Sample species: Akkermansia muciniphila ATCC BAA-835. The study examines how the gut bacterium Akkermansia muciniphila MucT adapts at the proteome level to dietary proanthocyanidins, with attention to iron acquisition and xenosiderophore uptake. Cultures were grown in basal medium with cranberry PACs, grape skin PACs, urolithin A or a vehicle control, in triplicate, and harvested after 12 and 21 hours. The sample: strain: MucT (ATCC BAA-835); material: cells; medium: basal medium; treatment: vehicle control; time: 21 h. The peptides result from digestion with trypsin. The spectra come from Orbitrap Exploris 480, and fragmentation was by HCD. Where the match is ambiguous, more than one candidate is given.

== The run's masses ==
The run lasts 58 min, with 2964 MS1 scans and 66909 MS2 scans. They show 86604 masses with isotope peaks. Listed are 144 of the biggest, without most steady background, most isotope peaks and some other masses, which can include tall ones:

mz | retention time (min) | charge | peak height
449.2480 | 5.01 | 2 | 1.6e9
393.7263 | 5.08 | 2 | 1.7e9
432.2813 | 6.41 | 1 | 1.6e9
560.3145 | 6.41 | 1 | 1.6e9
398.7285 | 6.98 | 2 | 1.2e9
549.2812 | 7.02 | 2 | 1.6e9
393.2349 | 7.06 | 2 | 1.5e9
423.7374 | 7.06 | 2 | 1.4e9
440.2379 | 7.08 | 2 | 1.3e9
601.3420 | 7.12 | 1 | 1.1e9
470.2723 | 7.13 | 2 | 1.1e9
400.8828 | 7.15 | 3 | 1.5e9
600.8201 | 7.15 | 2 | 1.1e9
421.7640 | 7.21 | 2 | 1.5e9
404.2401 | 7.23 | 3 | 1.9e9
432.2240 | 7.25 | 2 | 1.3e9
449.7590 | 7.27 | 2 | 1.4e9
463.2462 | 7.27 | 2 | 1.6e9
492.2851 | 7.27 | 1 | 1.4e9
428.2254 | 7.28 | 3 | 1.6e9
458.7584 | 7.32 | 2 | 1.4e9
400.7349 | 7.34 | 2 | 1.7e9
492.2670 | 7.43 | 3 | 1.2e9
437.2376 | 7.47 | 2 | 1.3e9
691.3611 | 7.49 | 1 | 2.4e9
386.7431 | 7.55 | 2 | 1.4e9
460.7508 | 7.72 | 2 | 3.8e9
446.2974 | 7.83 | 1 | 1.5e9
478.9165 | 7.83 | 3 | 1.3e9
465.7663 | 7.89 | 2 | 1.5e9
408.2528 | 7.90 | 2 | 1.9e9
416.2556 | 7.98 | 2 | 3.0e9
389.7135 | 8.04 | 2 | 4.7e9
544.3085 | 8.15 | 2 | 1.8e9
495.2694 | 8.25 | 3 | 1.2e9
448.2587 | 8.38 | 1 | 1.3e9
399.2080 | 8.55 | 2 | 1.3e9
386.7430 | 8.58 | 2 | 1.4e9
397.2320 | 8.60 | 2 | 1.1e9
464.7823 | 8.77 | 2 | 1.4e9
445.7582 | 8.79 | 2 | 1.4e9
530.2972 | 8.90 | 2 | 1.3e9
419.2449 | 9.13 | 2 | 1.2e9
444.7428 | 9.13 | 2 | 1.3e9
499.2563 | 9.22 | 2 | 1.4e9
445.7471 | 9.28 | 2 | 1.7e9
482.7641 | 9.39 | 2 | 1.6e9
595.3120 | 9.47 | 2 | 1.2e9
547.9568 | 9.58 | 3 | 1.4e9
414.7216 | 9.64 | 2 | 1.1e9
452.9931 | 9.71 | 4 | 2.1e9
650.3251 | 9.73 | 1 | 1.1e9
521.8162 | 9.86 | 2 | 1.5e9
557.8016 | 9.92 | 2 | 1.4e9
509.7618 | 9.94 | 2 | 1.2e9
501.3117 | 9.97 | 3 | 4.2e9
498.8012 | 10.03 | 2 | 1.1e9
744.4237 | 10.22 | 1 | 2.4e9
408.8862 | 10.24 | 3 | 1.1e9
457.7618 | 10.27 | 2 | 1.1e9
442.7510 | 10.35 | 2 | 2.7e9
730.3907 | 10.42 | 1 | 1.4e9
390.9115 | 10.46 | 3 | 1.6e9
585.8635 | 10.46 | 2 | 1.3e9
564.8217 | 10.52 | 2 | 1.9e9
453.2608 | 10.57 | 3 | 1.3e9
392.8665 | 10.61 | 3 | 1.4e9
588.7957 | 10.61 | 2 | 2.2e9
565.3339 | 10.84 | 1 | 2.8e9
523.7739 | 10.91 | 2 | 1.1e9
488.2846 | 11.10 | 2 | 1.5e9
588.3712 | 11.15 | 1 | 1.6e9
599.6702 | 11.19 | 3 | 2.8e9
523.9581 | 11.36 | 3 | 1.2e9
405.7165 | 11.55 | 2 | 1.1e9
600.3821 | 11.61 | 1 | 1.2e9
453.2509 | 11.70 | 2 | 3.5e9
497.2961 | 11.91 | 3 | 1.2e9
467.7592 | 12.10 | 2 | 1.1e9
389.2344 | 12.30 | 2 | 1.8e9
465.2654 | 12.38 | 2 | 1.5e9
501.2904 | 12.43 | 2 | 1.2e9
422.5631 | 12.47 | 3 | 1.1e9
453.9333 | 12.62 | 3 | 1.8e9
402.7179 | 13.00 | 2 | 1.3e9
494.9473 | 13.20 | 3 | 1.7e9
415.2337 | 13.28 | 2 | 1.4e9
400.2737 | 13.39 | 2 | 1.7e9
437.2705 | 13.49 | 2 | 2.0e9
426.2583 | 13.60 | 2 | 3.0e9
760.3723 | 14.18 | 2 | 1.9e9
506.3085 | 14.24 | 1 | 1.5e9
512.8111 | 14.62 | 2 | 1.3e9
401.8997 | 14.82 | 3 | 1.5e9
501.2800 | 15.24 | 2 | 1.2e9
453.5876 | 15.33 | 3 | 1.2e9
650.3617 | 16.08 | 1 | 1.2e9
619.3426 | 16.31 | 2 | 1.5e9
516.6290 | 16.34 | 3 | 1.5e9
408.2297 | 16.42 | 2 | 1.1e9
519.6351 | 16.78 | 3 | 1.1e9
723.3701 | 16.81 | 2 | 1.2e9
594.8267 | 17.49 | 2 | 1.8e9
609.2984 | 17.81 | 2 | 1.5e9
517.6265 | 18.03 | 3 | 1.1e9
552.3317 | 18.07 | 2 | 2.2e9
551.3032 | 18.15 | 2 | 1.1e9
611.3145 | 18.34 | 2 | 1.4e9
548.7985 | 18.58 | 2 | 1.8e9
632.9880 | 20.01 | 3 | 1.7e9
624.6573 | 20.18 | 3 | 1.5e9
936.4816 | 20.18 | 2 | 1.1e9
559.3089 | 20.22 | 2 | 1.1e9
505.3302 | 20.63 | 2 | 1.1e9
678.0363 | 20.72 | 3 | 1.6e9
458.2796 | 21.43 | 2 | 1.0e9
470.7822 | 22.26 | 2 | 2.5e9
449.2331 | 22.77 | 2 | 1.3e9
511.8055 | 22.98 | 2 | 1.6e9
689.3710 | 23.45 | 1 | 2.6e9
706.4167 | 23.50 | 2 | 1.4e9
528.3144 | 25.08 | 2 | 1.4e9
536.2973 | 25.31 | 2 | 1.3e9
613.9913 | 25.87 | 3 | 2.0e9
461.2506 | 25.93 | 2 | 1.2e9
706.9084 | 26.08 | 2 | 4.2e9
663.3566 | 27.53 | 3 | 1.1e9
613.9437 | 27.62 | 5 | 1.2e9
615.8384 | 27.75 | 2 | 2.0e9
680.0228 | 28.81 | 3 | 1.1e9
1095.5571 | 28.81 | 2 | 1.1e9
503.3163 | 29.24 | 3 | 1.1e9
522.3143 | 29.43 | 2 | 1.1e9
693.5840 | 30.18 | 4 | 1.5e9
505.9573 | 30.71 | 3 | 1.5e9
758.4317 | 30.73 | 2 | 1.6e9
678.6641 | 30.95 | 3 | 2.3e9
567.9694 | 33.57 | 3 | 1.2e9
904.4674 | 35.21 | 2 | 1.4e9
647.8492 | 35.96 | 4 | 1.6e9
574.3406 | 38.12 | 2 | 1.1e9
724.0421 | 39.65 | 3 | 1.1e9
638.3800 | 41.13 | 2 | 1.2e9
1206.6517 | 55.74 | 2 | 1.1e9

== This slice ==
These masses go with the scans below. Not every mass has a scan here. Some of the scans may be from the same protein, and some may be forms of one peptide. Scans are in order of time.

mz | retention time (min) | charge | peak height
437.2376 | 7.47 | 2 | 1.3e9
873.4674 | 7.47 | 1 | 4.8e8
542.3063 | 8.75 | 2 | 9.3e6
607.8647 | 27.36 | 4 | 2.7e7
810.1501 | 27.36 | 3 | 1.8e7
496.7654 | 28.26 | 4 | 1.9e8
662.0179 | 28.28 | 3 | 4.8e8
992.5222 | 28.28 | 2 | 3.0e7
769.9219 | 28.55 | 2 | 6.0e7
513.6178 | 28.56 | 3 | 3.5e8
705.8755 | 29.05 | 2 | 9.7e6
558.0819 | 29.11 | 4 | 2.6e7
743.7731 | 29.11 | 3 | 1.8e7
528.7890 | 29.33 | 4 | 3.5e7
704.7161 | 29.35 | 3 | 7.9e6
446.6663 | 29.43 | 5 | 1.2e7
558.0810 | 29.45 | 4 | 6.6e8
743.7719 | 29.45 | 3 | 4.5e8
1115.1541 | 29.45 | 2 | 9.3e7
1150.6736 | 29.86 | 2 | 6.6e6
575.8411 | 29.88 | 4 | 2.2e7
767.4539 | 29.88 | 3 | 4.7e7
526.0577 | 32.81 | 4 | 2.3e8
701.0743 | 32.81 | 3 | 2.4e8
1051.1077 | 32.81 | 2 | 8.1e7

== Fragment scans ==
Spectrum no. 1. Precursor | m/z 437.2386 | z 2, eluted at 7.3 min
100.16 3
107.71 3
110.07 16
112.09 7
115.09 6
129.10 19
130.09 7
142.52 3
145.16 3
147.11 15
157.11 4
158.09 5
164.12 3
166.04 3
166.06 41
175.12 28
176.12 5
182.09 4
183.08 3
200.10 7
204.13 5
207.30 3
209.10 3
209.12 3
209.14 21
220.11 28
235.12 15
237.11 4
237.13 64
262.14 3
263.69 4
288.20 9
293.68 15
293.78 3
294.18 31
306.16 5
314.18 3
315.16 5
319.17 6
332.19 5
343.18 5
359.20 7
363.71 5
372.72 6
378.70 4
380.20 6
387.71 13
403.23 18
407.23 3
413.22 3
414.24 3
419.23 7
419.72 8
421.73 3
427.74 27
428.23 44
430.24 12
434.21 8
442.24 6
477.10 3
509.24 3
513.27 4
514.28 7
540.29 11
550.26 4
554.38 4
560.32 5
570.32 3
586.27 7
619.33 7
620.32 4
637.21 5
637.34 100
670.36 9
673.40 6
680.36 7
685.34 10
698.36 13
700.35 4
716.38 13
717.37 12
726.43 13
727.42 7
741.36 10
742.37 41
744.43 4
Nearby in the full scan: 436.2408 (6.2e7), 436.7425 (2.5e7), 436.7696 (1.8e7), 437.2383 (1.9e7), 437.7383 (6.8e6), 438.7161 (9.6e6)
Peak labels: 110.07 H immonium; 129.10 y1-H2O; 130.09 y1-NH3; 147.11 y1; 204.13 y2; 209.14 a2; 237.13 b2; 262.14 y5-NH3^2; 306.16 int(PHA); 314.18 y3-H2O; 315.16 y3-NH3; 332.19 y3; 387.71 y7^2; 403.23 y4; 428.23 prec-H2O^2; 540.29 y5; 620.32 y6-NH3; 637.34 y6
Top candidate: VHPHAQGK
Confidence: 99%

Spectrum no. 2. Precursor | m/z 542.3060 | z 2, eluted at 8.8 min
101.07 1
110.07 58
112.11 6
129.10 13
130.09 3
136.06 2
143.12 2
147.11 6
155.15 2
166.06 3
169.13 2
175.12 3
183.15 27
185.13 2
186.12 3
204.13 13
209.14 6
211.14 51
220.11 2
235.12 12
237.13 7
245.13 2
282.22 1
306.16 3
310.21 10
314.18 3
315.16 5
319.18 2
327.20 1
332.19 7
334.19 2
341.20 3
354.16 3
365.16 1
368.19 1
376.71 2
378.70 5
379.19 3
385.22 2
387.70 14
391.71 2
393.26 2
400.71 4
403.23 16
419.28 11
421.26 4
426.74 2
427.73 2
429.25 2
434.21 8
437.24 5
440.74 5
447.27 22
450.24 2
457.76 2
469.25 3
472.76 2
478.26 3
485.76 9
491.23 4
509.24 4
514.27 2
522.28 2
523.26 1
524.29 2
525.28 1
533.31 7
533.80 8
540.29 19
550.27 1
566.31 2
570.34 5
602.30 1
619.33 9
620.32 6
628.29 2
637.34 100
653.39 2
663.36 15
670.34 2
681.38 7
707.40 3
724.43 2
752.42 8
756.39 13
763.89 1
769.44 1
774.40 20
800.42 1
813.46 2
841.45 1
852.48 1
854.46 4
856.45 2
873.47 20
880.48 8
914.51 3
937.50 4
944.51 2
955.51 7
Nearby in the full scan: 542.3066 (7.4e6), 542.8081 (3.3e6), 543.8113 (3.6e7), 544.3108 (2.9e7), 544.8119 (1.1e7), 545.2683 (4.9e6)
Relative to scan 1, the neutral mass is about 210.13 Da heavier. Shared peaks include that scan's y1, y2, y3, y4, y5, y6 and y7^2. Shifted by that mass: that scan's b2 to 447.27 (b4 here).
Peak labels: 101.07 Q immonium; 110.07 H immonium; 112.11 a1; 129.10 y1-H2O; 130.09 y1-NH3; 147.11 y1; 183.15 a2; 186.12 y2-H2O; 204.13 y2; 209.14 int(VH-CO); 211.14 b2; 235.12 int(HP); 237.13 int(VH); 282.22 a3; 306.16 int(PHA); 310.21 b3; 314.18 y3-H2O; 315.16 y3-NH3; 319.18 y6^2; 332.19 y3; 334.19 int(VHP); 341.20 b6^2; 376.71 b7^2; 379.19 y7-NH3^2; 385.22 y4-H2O; 387.70 y7^2; 403.23 y4; 419.28 a4; 434.21 int(PHAQ); 437.24 y8^2; 440.74 b8^2; 447.27 b4; 469.25 b9^2; 472.76 y9^2; 491.23 int(PHAQG); 523.26 y5-NH3; 533.31 prec-H2O^2; 540.29 y5; 620.32 y6-NH3; 637.34 y6; 653.39 a6; 681.38 b6; 724.43 a7; 752.42 b7; 774.40 y7; 852.48 a8; 856.45 y8-NH3; 873.47 y8; 880.48 b8; 937.50 b9; 944.51 y9
Top candidate: [Delta:H(2)C(2)]-LAVHPHAQGK
Confidence: 90%

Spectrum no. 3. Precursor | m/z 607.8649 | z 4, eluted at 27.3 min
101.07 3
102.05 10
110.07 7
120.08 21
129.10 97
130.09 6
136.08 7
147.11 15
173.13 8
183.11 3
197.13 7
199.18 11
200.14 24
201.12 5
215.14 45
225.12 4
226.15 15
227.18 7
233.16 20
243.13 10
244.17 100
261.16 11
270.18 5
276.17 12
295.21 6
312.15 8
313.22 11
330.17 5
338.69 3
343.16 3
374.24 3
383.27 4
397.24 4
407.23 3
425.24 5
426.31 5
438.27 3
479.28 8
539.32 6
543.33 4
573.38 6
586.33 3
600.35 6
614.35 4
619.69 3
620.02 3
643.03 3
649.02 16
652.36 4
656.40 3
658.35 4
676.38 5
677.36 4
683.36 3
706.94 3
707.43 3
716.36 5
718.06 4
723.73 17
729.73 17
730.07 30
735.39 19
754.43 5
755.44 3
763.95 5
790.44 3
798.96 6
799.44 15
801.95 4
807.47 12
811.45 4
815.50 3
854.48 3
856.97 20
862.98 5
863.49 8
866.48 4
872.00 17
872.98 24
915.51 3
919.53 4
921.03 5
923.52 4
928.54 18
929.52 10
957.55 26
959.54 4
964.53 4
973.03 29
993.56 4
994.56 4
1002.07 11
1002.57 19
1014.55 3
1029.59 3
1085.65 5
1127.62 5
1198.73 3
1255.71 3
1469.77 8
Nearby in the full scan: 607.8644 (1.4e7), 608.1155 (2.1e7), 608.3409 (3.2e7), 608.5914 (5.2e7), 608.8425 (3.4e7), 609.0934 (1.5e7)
Peak labels: 102.05 E immonium; 110.07 H immonium; 120.08 F immonium; 129.10 y1-H2O; 130.09 y1-NH3; 136.08 Y immonium; 147.11 y1; 183.11 b2-NH3; 200.14 b2; 261.16 y4-H2O^2; 295.21 b3-H2O; 312.15 int(LES-H2O); 313.22 b3; 330.17 int(LES); 338.69 y5^2; 374.24 int(ILF); 426.31 b4; 438.27 y3; 479.28 y8^2; 539.32 y4; 543.33 y9^2; 573.38 b5; 676.38 y5; 706.94 y12^2; 755.44 y13-NH3^2; 763.95 y13^2; 798.96 y14-NH3^2; 807.47 y14^2; 815.50 b7; 862.98 y15-H2O^2; 863.49 y15-NH3^2; 872.00 y15^2; 919.53 y16-H2O^2; 928.54 y16^2; 957.55 y8; 993.56 y17-NH3^2; 1002.07 y17^2; 1002.57 y17^2 13C; 1085.65 y9; 1198.73 y10
Top candidate: AKILFLESNTLLKPAIHTYKK
Confidence: 99%

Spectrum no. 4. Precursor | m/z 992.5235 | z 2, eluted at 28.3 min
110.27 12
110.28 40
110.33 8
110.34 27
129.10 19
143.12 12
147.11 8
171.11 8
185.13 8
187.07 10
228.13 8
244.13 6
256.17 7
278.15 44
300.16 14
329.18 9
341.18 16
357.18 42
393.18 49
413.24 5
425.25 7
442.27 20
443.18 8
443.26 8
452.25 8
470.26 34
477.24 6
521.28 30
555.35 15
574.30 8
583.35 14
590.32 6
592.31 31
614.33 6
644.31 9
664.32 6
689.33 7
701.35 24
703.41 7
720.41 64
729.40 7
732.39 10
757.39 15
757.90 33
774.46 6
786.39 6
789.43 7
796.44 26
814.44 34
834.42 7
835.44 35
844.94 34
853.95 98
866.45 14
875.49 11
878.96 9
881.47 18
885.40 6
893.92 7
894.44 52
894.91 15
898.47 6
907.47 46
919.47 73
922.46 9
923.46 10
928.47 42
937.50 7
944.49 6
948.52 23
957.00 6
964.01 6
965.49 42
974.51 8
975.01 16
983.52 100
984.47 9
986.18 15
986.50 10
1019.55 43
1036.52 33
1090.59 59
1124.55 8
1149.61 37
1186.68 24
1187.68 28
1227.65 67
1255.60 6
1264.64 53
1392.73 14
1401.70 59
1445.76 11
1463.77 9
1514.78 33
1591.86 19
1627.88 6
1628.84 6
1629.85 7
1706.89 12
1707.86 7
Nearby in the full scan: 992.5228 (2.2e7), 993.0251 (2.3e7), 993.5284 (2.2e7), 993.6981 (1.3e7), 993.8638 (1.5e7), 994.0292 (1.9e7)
Peak labels: 129.10 y1-H2O; 143.12 a2; 147.11 y1; 171.11 b2; 185.13 int(AI); 187.07 int(GE); 228.13 b3; 244.13 int(DK); 256.17 int(AAI); 278.15 y2; 300.16 int(IGE); 329.18 a4; 357.18 b4; 393.18 y3; 413.24 int(IGEI); 442.27 a5; 443.26 int(DKAK); 452.25 b5-H2O; 470.26 b5; 521.28 y4; 555.35 a6; 574.30 y5-H2O; 583.35 b6; 592.31 y5; 614.33 y11^2; 701.35 y12^2; 720.41 y6; 729.40 a7; 732.39 b14^2; 757.39 b7; 757.90 y13^2; 796.44 b15^2; 814.44 y14^2; 835.44 y7; 844.94 b16-H2O^2; 853.95 b16^2; 866.45 a8; 878.96 y15^2; 894.44 b8; 898.47 y16-H2O^2; 907.47 y16^2; 919.47 b17^2; 937.50 a9; 948.52 y8; 964.01 y17^2; 965.49 b9; 983.52 prec-H2O^2; 1019.55 y9; 1036.52 b10; 1090.59 y10; 1149.61 b11; 1227.65 y11; 1264.64 b12; 1392.73 b13; 1401.70 y12; 1445.76 b14-H2O; 1463.77 b14; 1514.78 y13; 1591.86 b15; 1706.89 b16
Top candidate: GIGEILC[Propionamide]HAAIDKAKDMK
Confidence: 90%

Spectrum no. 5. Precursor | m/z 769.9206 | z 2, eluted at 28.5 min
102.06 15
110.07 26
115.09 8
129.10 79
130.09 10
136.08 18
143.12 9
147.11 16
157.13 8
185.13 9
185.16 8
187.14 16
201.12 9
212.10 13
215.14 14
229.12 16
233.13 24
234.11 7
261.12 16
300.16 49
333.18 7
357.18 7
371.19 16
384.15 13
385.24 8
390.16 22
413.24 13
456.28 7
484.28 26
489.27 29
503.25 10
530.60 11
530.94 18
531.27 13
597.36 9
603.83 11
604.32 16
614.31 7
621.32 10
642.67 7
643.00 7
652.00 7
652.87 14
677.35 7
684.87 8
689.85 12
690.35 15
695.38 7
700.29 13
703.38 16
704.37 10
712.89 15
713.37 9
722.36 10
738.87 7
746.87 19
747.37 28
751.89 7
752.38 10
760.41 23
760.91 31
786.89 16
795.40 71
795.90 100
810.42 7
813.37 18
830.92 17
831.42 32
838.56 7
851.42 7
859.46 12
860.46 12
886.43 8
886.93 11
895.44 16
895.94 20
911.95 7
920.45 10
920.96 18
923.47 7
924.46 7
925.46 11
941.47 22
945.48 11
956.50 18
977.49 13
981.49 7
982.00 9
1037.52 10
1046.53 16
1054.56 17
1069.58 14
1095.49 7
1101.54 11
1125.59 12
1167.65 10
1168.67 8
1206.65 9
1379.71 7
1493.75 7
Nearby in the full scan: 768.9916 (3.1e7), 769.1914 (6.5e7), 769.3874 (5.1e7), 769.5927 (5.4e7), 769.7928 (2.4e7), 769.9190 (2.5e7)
Peak labels: 102.06 E immonium; 110.07 H immonium; 157.13 a2; 185.13 b2; 234.11 y2; 300.16 b3; 385.24 a4; 413.24 b4; 456.28 a5; 484.28 b5; 597.36 b6; 652.87 b12^2; 677.35 y12^2; 700.29 y6; 703.38 b13^2; 704.37 y13-NH3^2; 760.41 prec-H2O^2; 760.91 prec-NH3^2; 813.37 y7; 923.47 y8-H2O; 941.47 y8; 1037.52 y9-NH3; 1054.56 y9; 1125.59 y10; 1167.65 b11
Top candidate: IADLALKLAEEHTN picked at isotope +1
Confidence: 90%

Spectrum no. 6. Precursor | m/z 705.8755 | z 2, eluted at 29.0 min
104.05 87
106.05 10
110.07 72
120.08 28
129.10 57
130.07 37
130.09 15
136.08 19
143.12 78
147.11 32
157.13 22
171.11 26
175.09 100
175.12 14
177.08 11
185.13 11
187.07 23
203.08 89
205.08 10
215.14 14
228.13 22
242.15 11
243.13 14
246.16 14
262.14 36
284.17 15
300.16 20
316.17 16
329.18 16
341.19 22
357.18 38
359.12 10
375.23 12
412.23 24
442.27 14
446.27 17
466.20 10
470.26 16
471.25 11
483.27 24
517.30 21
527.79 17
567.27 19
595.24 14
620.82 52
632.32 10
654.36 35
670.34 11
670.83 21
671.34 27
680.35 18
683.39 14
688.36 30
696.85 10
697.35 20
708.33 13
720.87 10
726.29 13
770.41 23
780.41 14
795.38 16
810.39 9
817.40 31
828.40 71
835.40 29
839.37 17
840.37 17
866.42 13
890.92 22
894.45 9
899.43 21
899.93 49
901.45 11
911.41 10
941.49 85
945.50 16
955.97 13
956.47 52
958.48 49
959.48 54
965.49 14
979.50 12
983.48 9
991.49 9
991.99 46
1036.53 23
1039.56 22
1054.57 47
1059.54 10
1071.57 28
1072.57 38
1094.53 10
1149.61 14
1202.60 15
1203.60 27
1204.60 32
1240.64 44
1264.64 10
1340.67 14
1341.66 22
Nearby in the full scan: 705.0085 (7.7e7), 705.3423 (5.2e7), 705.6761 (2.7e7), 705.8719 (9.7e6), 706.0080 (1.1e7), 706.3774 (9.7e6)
Relative to scan 4, the neutral mass is about 573.30 Da lighter. Shared peaks include that scan's b4, b5, b8, b9, b10, b11, b12 and y1. Shifted by that mass: that scan's y7 to 262.14 (y2 here), y8 to 375.23 (y3 here), y9 to 446.27 (y4 here), y10 to 517.30 (y5 here), y11 to 654.36 (y6 here).
Peak labels: 110.07 H immonium; 129.10 y1-H2O; 130.09 y1-NH3; 143.12 a2; 147.11 y1; 171.11 b2; 228.13 b3; 262.14 y2; 300.16 int(IGE); 329.18 a4; 357.18 b4; 375.23 y3; 442.27 a5; 446.27 y4; 470.26 b5; 471.25 y8^2; 517.30 y5; 527.79 y9^2; 620.82 y11^2; 654.36 y6; 810.39 y7-H2O; 828.40 y7; 894.45 b8; 941.49 y8; 965.49 b9; 1036.53 b10; 1054.57 y9; 1149.61 b11; 1240.64 y11; 1264.64 b12
Top candidate: GIGEILC[Propionamide]HAAIDK
Confidence: 90%

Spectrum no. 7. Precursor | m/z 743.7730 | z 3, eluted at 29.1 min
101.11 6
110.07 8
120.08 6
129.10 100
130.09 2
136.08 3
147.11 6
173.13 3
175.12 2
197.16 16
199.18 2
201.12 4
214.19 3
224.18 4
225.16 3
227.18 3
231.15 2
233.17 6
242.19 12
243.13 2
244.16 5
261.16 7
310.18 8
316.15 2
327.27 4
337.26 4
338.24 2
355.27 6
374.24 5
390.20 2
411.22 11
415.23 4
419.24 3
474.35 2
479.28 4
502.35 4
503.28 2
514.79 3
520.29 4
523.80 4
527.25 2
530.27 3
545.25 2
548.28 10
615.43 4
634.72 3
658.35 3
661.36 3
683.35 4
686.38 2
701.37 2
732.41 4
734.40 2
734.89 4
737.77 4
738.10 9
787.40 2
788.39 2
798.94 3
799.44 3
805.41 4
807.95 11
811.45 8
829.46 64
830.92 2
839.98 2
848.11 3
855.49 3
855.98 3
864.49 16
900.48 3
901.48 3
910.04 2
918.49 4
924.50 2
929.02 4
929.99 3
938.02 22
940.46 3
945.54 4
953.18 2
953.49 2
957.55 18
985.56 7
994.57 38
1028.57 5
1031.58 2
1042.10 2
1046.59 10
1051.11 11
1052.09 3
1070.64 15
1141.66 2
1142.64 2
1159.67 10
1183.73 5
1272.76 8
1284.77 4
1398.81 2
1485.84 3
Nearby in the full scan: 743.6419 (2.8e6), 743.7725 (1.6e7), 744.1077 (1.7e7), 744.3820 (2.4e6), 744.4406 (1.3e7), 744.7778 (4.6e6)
Peak labels: 101.11 a1; 110.07 H immonium; 120.08 F immonium; 129.10 y1-H2O; 130.09 y1-NH3; 136.08 Y immonium; 147.11 y1; 199.18 int(IL-CO); 214.19 a2; 224.18 b2-H2O; 225.16 b2-NH3; 227.18 int(IL); 233.17 int(LF-CO); 242.19 b2; 243.13 int(LE); 261.16 int(LF); 310.18 y2; 327.27 a3; 337.26 b3-H2O; 338.24 b3-NH3; 355.27 b3; 374.24 int(ILF); 390.20 int(FLE); 411.22 y3; 415.23 y7^2; 419.24 int(PAIH); 479.28 y8^2; 514.79 b9-H2O^2; 520.29 int(PAIHT); 523.80 b9^2; 530.27 y4-H2O; 548.28 y4; 615.43 b5; 661.36 y5; 683.35 int(PAIHTY); 737.77 prec-H2O^3; 738.10 prec-NH3^3; 798.94 y14-H2O^2; 799.44 y14-NH3^2; 807.95 y14^2; 811.45 y7-H2O; 829.46 y7; 855.49 y15-H2O^2; 855.98 y15-NH3^2; 864.49 y15^2; 910.04 b16^2; 929.02 y16-H2O^2; 938.02 y16^2; 945.54 b8; 957.55 y8; 985.56 y17-H2O^2; 994.57 y17^2; 1028.57 b9-H2O; 1042.10 b18^2; 1046.59 b9; 1051.11 y18^2; 1070.64 y9; 1141.66 b10-H2O; 1142.64 b10-NH3; 1159.67 b10; 1272.76 b11; 1284.77 y11; 1398.81 y12; 1485.84 y13
Top candidate: KILFLESNTLLKPAIHTYK
Confidence: 99%

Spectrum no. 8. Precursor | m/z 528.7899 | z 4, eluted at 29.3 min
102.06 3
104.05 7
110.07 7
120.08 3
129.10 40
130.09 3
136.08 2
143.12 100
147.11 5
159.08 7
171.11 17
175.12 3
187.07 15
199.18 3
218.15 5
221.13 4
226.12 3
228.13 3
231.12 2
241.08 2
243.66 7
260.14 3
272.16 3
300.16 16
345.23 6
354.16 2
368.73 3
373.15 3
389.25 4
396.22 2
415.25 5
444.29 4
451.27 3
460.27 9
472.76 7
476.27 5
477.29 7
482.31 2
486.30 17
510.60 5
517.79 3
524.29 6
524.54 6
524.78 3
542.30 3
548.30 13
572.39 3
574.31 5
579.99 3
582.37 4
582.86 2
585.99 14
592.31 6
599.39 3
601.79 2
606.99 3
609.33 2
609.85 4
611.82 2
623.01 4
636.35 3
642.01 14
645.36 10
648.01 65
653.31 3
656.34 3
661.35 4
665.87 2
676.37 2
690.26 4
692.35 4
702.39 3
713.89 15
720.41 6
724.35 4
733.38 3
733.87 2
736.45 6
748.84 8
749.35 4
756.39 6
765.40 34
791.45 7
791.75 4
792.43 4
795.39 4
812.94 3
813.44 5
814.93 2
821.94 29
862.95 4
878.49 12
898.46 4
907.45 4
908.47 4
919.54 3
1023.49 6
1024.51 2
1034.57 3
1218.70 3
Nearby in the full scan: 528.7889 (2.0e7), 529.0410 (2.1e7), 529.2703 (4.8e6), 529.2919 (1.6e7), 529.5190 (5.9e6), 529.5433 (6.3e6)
Against scan 4, this peptide measures about 128.10 Da heavier. The peaks in common include that scan's b2, b3 and y1. Moved by the same mass, divided by the ion's charge: scan 4's y5 to 720.41 (y6 here), y10 to 1218.70 (y11 here), y12^2 to 765.40 (y14^2 here), y13^2 to 821.94 (y15^2 here), y14^2 to 878.49 (y16^2 here).
Peak labels: 102.06 E immonium; 104.05 M immonium; 110.07 H immonium; 129.10 y1-H2O; 130.09 y1-NH3; 143.12 a2; 147.11 y1; 159.08 int(GE-CO); 171.11 b2; 187.07 int(GE); 218.15 y2; 228.13 b3; 241.08 int(CH); 260.14 int(MK); 300.16 int(IGE); 354.16 int(LCH); 396.22 y7^2; 451.27 y8-H2O^2; 460.27 y8^2; 476.27 y13^3; 477.29 y4; 510.60 y14^3; 517.79 y9^2; 524.29 prec-H2O^4; 524.54 prec-NH3^4; 548.30 y15^3; 585.99 y16^3; 592.31 y5; 609.85 y11^2; 645.36 y12^2; 648.01 y18^3; 661.35 b13^2; 713.89 y13^2; 720.41 y6; 756.39 y14-H2O^2; 765.40 y14^2; 791.45 y7; 812.94 y15-H2O^2; 813.44 y15-NH3^2; 821.94 y15^2; 878.49 y16^2; 919.54 y8; 1034.57 y9; 1218.70 y11
Top candidate: GIGEILCHAAIDKAKDMKAK
Confidence: 99%
Likely interfering peptide: MYHEEMESLVKHIPTIR (4+, m/z 529.02): 175.12 y1; 389.25 y3; 486.30 y4; 599.39 y5; 690.26 b5; 736.45 y6

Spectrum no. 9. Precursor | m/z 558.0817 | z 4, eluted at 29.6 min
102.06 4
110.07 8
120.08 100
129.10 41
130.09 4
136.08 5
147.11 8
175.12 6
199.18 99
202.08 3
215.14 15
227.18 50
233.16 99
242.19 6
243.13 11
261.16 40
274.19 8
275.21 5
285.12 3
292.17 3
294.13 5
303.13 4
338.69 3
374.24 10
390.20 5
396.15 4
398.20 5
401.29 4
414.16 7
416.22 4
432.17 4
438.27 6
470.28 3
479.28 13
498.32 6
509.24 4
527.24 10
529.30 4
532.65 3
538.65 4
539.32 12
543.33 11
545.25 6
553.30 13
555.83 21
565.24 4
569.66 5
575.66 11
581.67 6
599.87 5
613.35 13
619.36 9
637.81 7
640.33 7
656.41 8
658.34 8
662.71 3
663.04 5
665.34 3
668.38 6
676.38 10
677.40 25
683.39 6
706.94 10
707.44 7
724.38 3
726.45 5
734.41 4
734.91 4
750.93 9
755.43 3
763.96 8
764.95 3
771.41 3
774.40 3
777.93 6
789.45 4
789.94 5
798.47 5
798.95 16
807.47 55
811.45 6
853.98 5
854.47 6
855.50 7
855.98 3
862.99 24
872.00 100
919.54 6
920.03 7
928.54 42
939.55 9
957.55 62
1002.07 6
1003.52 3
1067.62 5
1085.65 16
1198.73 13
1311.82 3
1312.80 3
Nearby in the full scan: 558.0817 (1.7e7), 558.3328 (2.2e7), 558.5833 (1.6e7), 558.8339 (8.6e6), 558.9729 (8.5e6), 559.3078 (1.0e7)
Relative to scan 3, the neutral mass is about 199.13 Da lighter. Recurring here: that scan's y9, y9^2, y10, y13^2, y14^2, y15^2, y16^2 and y17^2. Moved by the same mass: that scan's b4 to 227.18 (b2 here), b5 to 374.24 (b3 here).
Peak labels: 102.06 E immonium; 110.07 H immonium; 120.08 F immonium; 129.10 y1-H2O; 130.09 y1-NH3; 136.08 Y immonium; 147.11 y1; 199.18 a2; 202.08 int(SN); 215.14 int(TL); 227.18 b2; 242.19 int(LK); 243.13 int(LE); 261.16 y4-H2O^2; 275.21 y2; 285.12 int(SNT-H2O); 292.17 int(YK); 303.13 int(SNT); 338.69 y5^2; 374.24 b3; 390.20 int(FLE); 416.22 int(SNTL); 432.17 int(ESNT); 438.27 y3; 470.28 y8-H2O^2; 479.28 y8^2; 538.65 y14^3; 539.32 y4; 543.33 y9^2; 581.67 y15^3; 599.87 y10^2; 619.36 y16^3; 656.41 y11^2; 668.38 y17^3; 676.38 y5; 763.96 y13^2; 798.47 y14-H2O^2; 807.47 y14^2; 862.99 y15-H2O^2; 872.00 y15^2; 919.54 y16-H2O^2; 920.03 y16-NH3^2; 928.54 y16^2; 939.55 y8-H2O; 957.55 y8; 1002.07 y17^2; 1085.65 y9; 1198.73 y10; 1311.82 y11
Top candidate: ILFLESNTLLKPAIHTYKK
Confidence: 99%

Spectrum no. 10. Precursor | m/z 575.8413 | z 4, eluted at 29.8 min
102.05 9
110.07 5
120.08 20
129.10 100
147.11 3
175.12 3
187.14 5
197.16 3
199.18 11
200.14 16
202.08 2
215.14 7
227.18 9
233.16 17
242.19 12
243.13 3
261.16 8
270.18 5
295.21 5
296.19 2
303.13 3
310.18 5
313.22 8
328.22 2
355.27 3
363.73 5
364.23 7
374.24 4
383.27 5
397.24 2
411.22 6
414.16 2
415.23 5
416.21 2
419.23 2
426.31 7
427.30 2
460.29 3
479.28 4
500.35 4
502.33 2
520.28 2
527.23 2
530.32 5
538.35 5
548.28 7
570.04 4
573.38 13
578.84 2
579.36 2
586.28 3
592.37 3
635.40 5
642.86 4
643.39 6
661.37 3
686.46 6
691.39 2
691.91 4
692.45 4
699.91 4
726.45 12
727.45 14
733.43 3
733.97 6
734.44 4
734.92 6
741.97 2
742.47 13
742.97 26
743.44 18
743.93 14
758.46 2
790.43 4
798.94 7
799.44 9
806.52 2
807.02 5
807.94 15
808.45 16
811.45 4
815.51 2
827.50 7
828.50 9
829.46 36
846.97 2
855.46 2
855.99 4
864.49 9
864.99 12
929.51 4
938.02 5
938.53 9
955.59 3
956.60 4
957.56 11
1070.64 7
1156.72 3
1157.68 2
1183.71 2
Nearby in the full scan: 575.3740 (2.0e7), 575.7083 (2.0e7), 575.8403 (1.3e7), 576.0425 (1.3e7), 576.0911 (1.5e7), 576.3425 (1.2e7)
Compared with scan 7, the neutral mass is about 71.04 Da heavier. The peaks in common include that scan's y7, y7^2, y8, y8^2, y9, y14^2, y15^2 and y16^2. Moved by the same mass: that scan's b2 to 313.22 (b3 here), b3 to 426.31 (b4 here), b5 to 686.46 (b6 here).
Peak labels: 102.05 E immonium; 110.07 H immonium; 120.08 F immonium; 129.10 y1-H2O; 147.11 y1; 200.14 b2; 295.21 b3-H2O; 296.19 b3-NH3; 303.13 int(SNT); 310.18 y2; 313.22 b3; 355.27 int(KIL); 374.24 int(ILF); 411.22 y3; 415.23 y7^2; 416.21 int(SNTL); 426.31 b4; 479.28 y8^2; 548.28 y4; 573.38 b5; 592.37 y10^2; 661.37 y5; 686.46 b6; 691.39 y12-NH3^2; 699.91 y12^2; 727.45 b13-H2O^2; 734.92 y13-NH3^2; 798.94 y14-H2O^2; 799.44 y14-NH3^2; 807.94 y14^2; 808.45 y14^2 13C; 811.45 y7-H2O; 815.51 b7; 829.46 y7; 855.99 y15-NH3^2; 864.49 y15^2; 864.99 y15^2 13C; 929.51 y16-NH3^2; 938.02 y16^2; 938.53 y16^2 13C; 957.56 y8; 1070.64 y9; 1183.71 y10
Top candidate: AKILFLESNTLLKPAIHTYK
Confidence: 99%
Likely interfering peptide: LKTLLSLKTPEVIIR (3+, m/z 575.37): 175.12 y1; 242.19 b2; 500.35 y4; 726.45 y6; 827.50 y7; 955.59 y8

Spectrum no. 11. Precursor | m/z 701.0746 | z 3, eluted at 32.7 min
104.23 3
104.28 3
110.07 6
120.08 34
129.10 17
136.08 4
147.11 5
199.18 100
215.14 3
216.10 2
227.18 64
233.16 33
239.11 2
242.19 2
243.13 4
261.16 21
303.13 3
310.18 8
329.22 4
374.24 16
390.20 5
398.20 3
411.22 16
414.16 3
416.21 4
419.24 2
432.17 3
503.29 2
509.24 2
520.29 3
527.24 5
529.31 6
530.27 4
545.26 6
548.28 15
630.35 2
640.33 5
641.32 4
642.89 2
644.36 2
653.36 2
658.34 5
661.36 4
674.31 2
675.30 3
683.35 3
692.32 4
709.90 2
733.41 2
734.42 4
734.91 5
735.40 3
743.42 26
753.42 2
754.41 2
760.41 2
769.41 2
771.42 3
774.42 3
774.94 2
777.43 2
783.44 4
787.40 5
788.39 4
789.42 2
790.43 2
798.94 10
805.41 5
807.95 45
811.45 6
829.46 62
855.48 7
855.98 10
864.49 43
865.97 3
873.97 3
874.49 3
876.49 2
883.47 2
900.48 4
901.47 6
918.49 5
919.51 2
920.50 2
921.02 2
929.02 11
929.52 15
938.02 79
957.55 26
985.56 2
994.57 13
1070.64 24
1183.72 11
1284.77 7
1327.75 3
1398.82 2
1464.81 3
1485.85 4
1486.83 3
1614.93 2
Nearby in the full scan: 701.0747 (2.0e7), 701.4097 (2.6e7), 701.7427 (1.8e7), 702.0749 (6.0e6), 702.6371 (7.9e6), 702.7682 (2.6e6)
Relative to scan 7, the neutral mass is about 128.10 Da lighter. Shared peaks include scan 7's y9, y11, y12, y13, y14^2, y15^2, y16^2 and y17^2. Shifted by that mass: scan 7's b3 to 227.18 (b2 here), b9 to 918.49 (b8 here).
Peak labels: 110.07 H immonium; 120.08 F immonium; 129.10 y1-H2O; 136.08 Y immonium; 147.11 y1; 199.18 a2; 215.14 int(TL); 216.10 int(NT); 227.18 b2; 233.16 int(LF-CO); 239.11 int(HT); 242.19 int(LK); 243.13 int(LE); 261.16 int(LF); 303.13 int(SNT); 310.18 y2; 374.24 b3; 390.20 int(FLE); 411.22 y3; 416.21 int(SNTL); 419.24 int(PAIH); 503.29 int(LFLE); 520.29 int(PAIHT); 530.27 y4-H2O; 548.28 y4; 642.89 y11^2; 661.36 y5; 683.35 int(PAIHTY); 734.42 y13-H2O^2; 734.91 y13-NH3^2; 743.42 y13^2; 798.94 y14-H2O^2; 807.95 y14^2; 811.45 y7-H2O; 829.46 y7; 855.48 y15-H2O^2; 855.98 y15-NH3^2; 864.49 y15^2; 900.48 b8-H2O; 901.47 b8-NH3; 918.49 b8; 929.02 y16-H2O^2; 929.52 y16-NH3^2; 938.02 y16^2; 957.55 y8; 985.56 y17-H2O^2; 994.57 y17^2; 1070.64 y9; 1183.72 y10; 1284.77 y11; 1398.82 y12; 1485.85 y13
Top candidate: ILFLESNTLLKPAIHTYK
Confidence: 99%

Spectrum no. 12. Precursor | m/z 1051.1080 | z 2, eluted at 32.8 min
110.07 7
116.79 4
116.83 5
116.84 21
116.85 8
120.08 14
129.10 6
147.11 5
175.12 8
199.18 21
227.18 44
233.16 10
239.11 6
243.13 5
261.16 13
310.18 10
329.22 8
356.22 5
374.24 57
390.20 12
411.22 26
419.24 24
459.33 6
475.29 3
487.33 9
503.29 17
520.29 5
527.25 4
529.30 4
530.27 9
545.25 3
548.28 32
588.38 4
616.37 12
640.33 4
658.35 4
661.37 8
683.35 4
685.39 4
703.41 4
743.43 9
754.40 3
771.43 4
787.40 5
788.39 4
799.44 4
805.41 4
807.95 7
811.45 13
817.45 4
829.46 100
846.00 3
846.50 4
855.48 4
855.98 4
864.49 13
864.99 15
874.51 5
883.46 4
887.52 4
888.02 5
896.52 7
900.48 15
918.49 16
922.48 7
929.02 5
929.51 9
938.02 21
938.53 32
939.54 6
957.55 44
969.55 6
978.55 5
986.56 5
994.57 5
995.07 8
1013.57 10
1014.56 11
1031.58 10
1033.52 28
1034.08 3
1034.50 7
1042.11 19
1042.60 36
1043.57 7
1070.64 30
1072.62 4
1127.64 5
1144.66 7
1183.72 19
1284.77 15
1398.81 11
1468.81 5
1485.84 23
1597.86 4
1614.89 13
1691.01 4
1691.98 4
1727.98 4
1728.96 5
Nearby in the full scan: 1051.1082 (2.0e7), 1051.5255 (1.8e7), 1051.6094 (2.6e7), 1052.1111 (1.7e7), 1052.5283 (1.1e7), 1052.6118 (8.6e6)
Same neutral mass as scan 11, at another charge and at about the same time. Recurring here: scan 11's y11, y12, y13, y13^2, y14^2, y15^2, y16^2 and y17^2.
Peak labels: 110.07 H immonium; 120.08 F immonium; 129.10 y1-H2O; 147.11 y1; 199.18 a2; 227.18 b2; 233.16 int(LF-CO); 239.11 int(HT); 243.13 int(LE); 261.16 int(LF); 310.18 y2; 374.24 b3; 390.20 int(FLE); 411.22 y3; 419.24 int(PAIH); 459.33 a4; 487.33 b4; 503.29 int(LFLE); 520.29 int(PAIHT); 530.27 y4-H2O; 548.28 y4; 588.38 a5; 616.37 b5; 661.37 y5; 685.39 b6-H2O; 703.41 b6; 743.43 y13^2; 799.44 b7-H2O; 807.95 y14^2; 811.45 y7-H2O; 817.45 b7; 829.46 y7; 846.00 b15^2; 846.50 b15^2 13C; 855.48 y15-H2O^2; 855.98 y15-NH3^2; 864.49 y15^2; 864.99 y15^2 13C; 887.52 b16-H2O^2; 888.02 b16-NH3^2; 896.52 b16^2; 900.48 b8-H2O; 918.49 b8; 929.02 y16-H2O^2; 929.51 y16-NH3^2; 938.02 y16^2; 938.53 y16^2 13C; 939.54 y8-H2O; 957.55 y8; 969.55 b17-NH3^2; 994.57 y17^2; 995.07 y17^2 13C; 1013.57 b9-H2O; 1014.56 b9-NH3; 1031.58 b9; 1042.11 prec-H2O^2; 1042.60 prec-NH3^2; 1070.64 y9; 1127.64 b10-NH3; 1144.66 b10; 1183.72 y10; 1284.77 y11; 1398.81 y12; 1468.81 y13-NH3; 1485.84 y13; 1597.86 y14-NH3; 1614.89 y14; 1727.98 y15
Top candidate: ILFLESNTLLKPAIHTYK
Confidence: 99%

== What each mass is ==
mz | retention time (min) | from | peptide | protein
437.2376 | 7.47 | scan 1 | VHPHAQGK | Transcriptional regulator, MarR family with acetyltransferase activity (B2UQD2)
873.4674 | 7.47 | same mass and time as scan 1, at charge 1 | VHPHAQGK | Transcriptional regulator, MarR family with acetyltransferase activity (B2UQD2)
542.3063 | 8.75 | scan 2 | [Delta:H(2)C(2)]-LAVHPHAQGK | Transcriptional regulator, MarR family with acetyltransferase activity (B2UQD2)
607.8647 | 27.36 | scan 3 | AKILFLESNTLLKPAIHTYKK | Transcriptional regulator, MarR family with acetyltransferase activity (B2UQD2)
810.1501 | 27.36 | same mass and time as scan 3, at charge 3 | AKILFLESNTLLKPAIHTYKK | Transcriptional regulator, MarR family with acetyltransferase activity (B2UQD2)
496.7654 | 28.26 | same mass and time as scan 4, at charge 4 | GIGEILC[Propionamide]HAAIDKAKDMK | Transcriptional regulator, MarR family with acetyltransferase activity (B2UQD2)
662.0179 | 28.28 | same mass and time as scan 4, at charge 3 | GIGEILC[Propionamide]HAAIDKAKDMK | Transcriptional regulator, MarR family with acetyltransferase activity (B2UQD2)
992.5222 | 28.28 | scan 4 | GIGEILC[Propionamide]HAAIDKAKDMK | Transcriptional regulator, MarR family with acetyltransferase activity (B2UQD2)
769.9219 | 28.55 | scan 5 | IADLALKLAEEHTN picked at isotope +1 | Monogalactosyldiacylglycerol synthase (B2UQS0)
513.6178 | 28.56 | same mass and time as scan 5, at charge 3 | IADLALKLAEEHTN picked at isotope +1 | Monogalactosyldiacylglycerol synthase (B2UQS0)
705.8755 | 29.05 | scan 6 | GIGEILC[Propionamide]HAAIDK | Transcriptional regulator, MarR family with acetyltransferase activity (B2UQD2)
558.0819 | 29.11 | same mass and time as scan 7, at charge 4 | KILFLESNTLLKPAIHTYK | Transcriptional regulator, MarR family with acetyltransferase activity (B2UQD2)
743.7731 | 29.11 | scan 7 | KILFLESNTLLKPAIHTYK | Transcriptional regulator, MarR family with acetyltransferase activity (B2UQD2)
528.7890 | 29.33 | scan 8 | GIGEILCHAAIDKAKDMKAK | Transcriptional regulator, MarR family with acetyltransferase activity (B2UQD2)
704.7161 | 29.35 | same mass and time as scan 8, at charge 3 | GIGEILCHAAIDKAKDMKAK | Transcriptional regulator, MarR family with acetyltransferase activity (B2UQD2)
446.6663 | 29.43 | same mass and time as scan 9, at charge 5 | ILFLESNTLLKPAIHTYKK | Transcriptional regulator, MarR family with acetyltransferase activity (B2UQD2)
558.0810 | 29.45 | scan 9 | ILFLESNTLLKPAIHTYKK | Transcriptional regulator, MarR family with acetyltransferase activity (B2UQD2)
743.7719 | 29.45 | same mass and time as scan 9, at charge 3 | ILFLESNTLLKPAIHTYKK | Transcriptional regulator, MarR family with acetyltransferase activity (B2UQD2)
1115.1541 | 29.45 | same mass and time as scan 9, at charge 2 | ILFLESNTLLKPAIHTYKK | Transcriptional regulator, MarR family with acetyltransferase activity (B2UQD2)
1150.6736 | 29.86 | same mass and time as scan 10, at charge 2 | AKILFLESNTLLKPAIHTYK | Transcriptional regulator, MarR family with acetyltransferase activity (B2UQD2)
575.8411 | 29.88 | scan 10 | AKILFLESNTLLKPAIHTYK | Transcriptional regulator, MarR family with acetyltransferase activity (B2UQD2)
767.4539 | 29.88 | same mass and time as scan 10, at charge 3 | AKILFLESNTLLKPAIHTYK | Transcriptional regulator, MarR family with acetyltransferase activity (B2UQD2)
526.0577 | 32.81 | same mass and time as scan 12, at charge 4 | ILFLESNTLLKPAIHTYK | Transcriptional regulator, MarR family with acetyltransferase activity (B2UQD2)
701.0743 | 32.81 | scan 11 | ILFLESNTLLKPAIHTYK | Transcriptional regulator, MarR family with acetyltransferase activity (B2UQD2)
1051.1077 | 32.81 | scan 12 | ILFLESNTLLKPAIHTYK | Transcriptional regulator, MarR family with acetyltransferase activity (B2UQD2)

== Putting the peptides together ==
- Scans 1, 2, 3, 4, 6, 7, 8, 9, 10, 11 and 12: 10 peptides of Transcriptional regulator, MarR family with acetyltransferase activity (Amuc_0834, B2UQD2). These scans cover residues 244-292 of its 318 residues.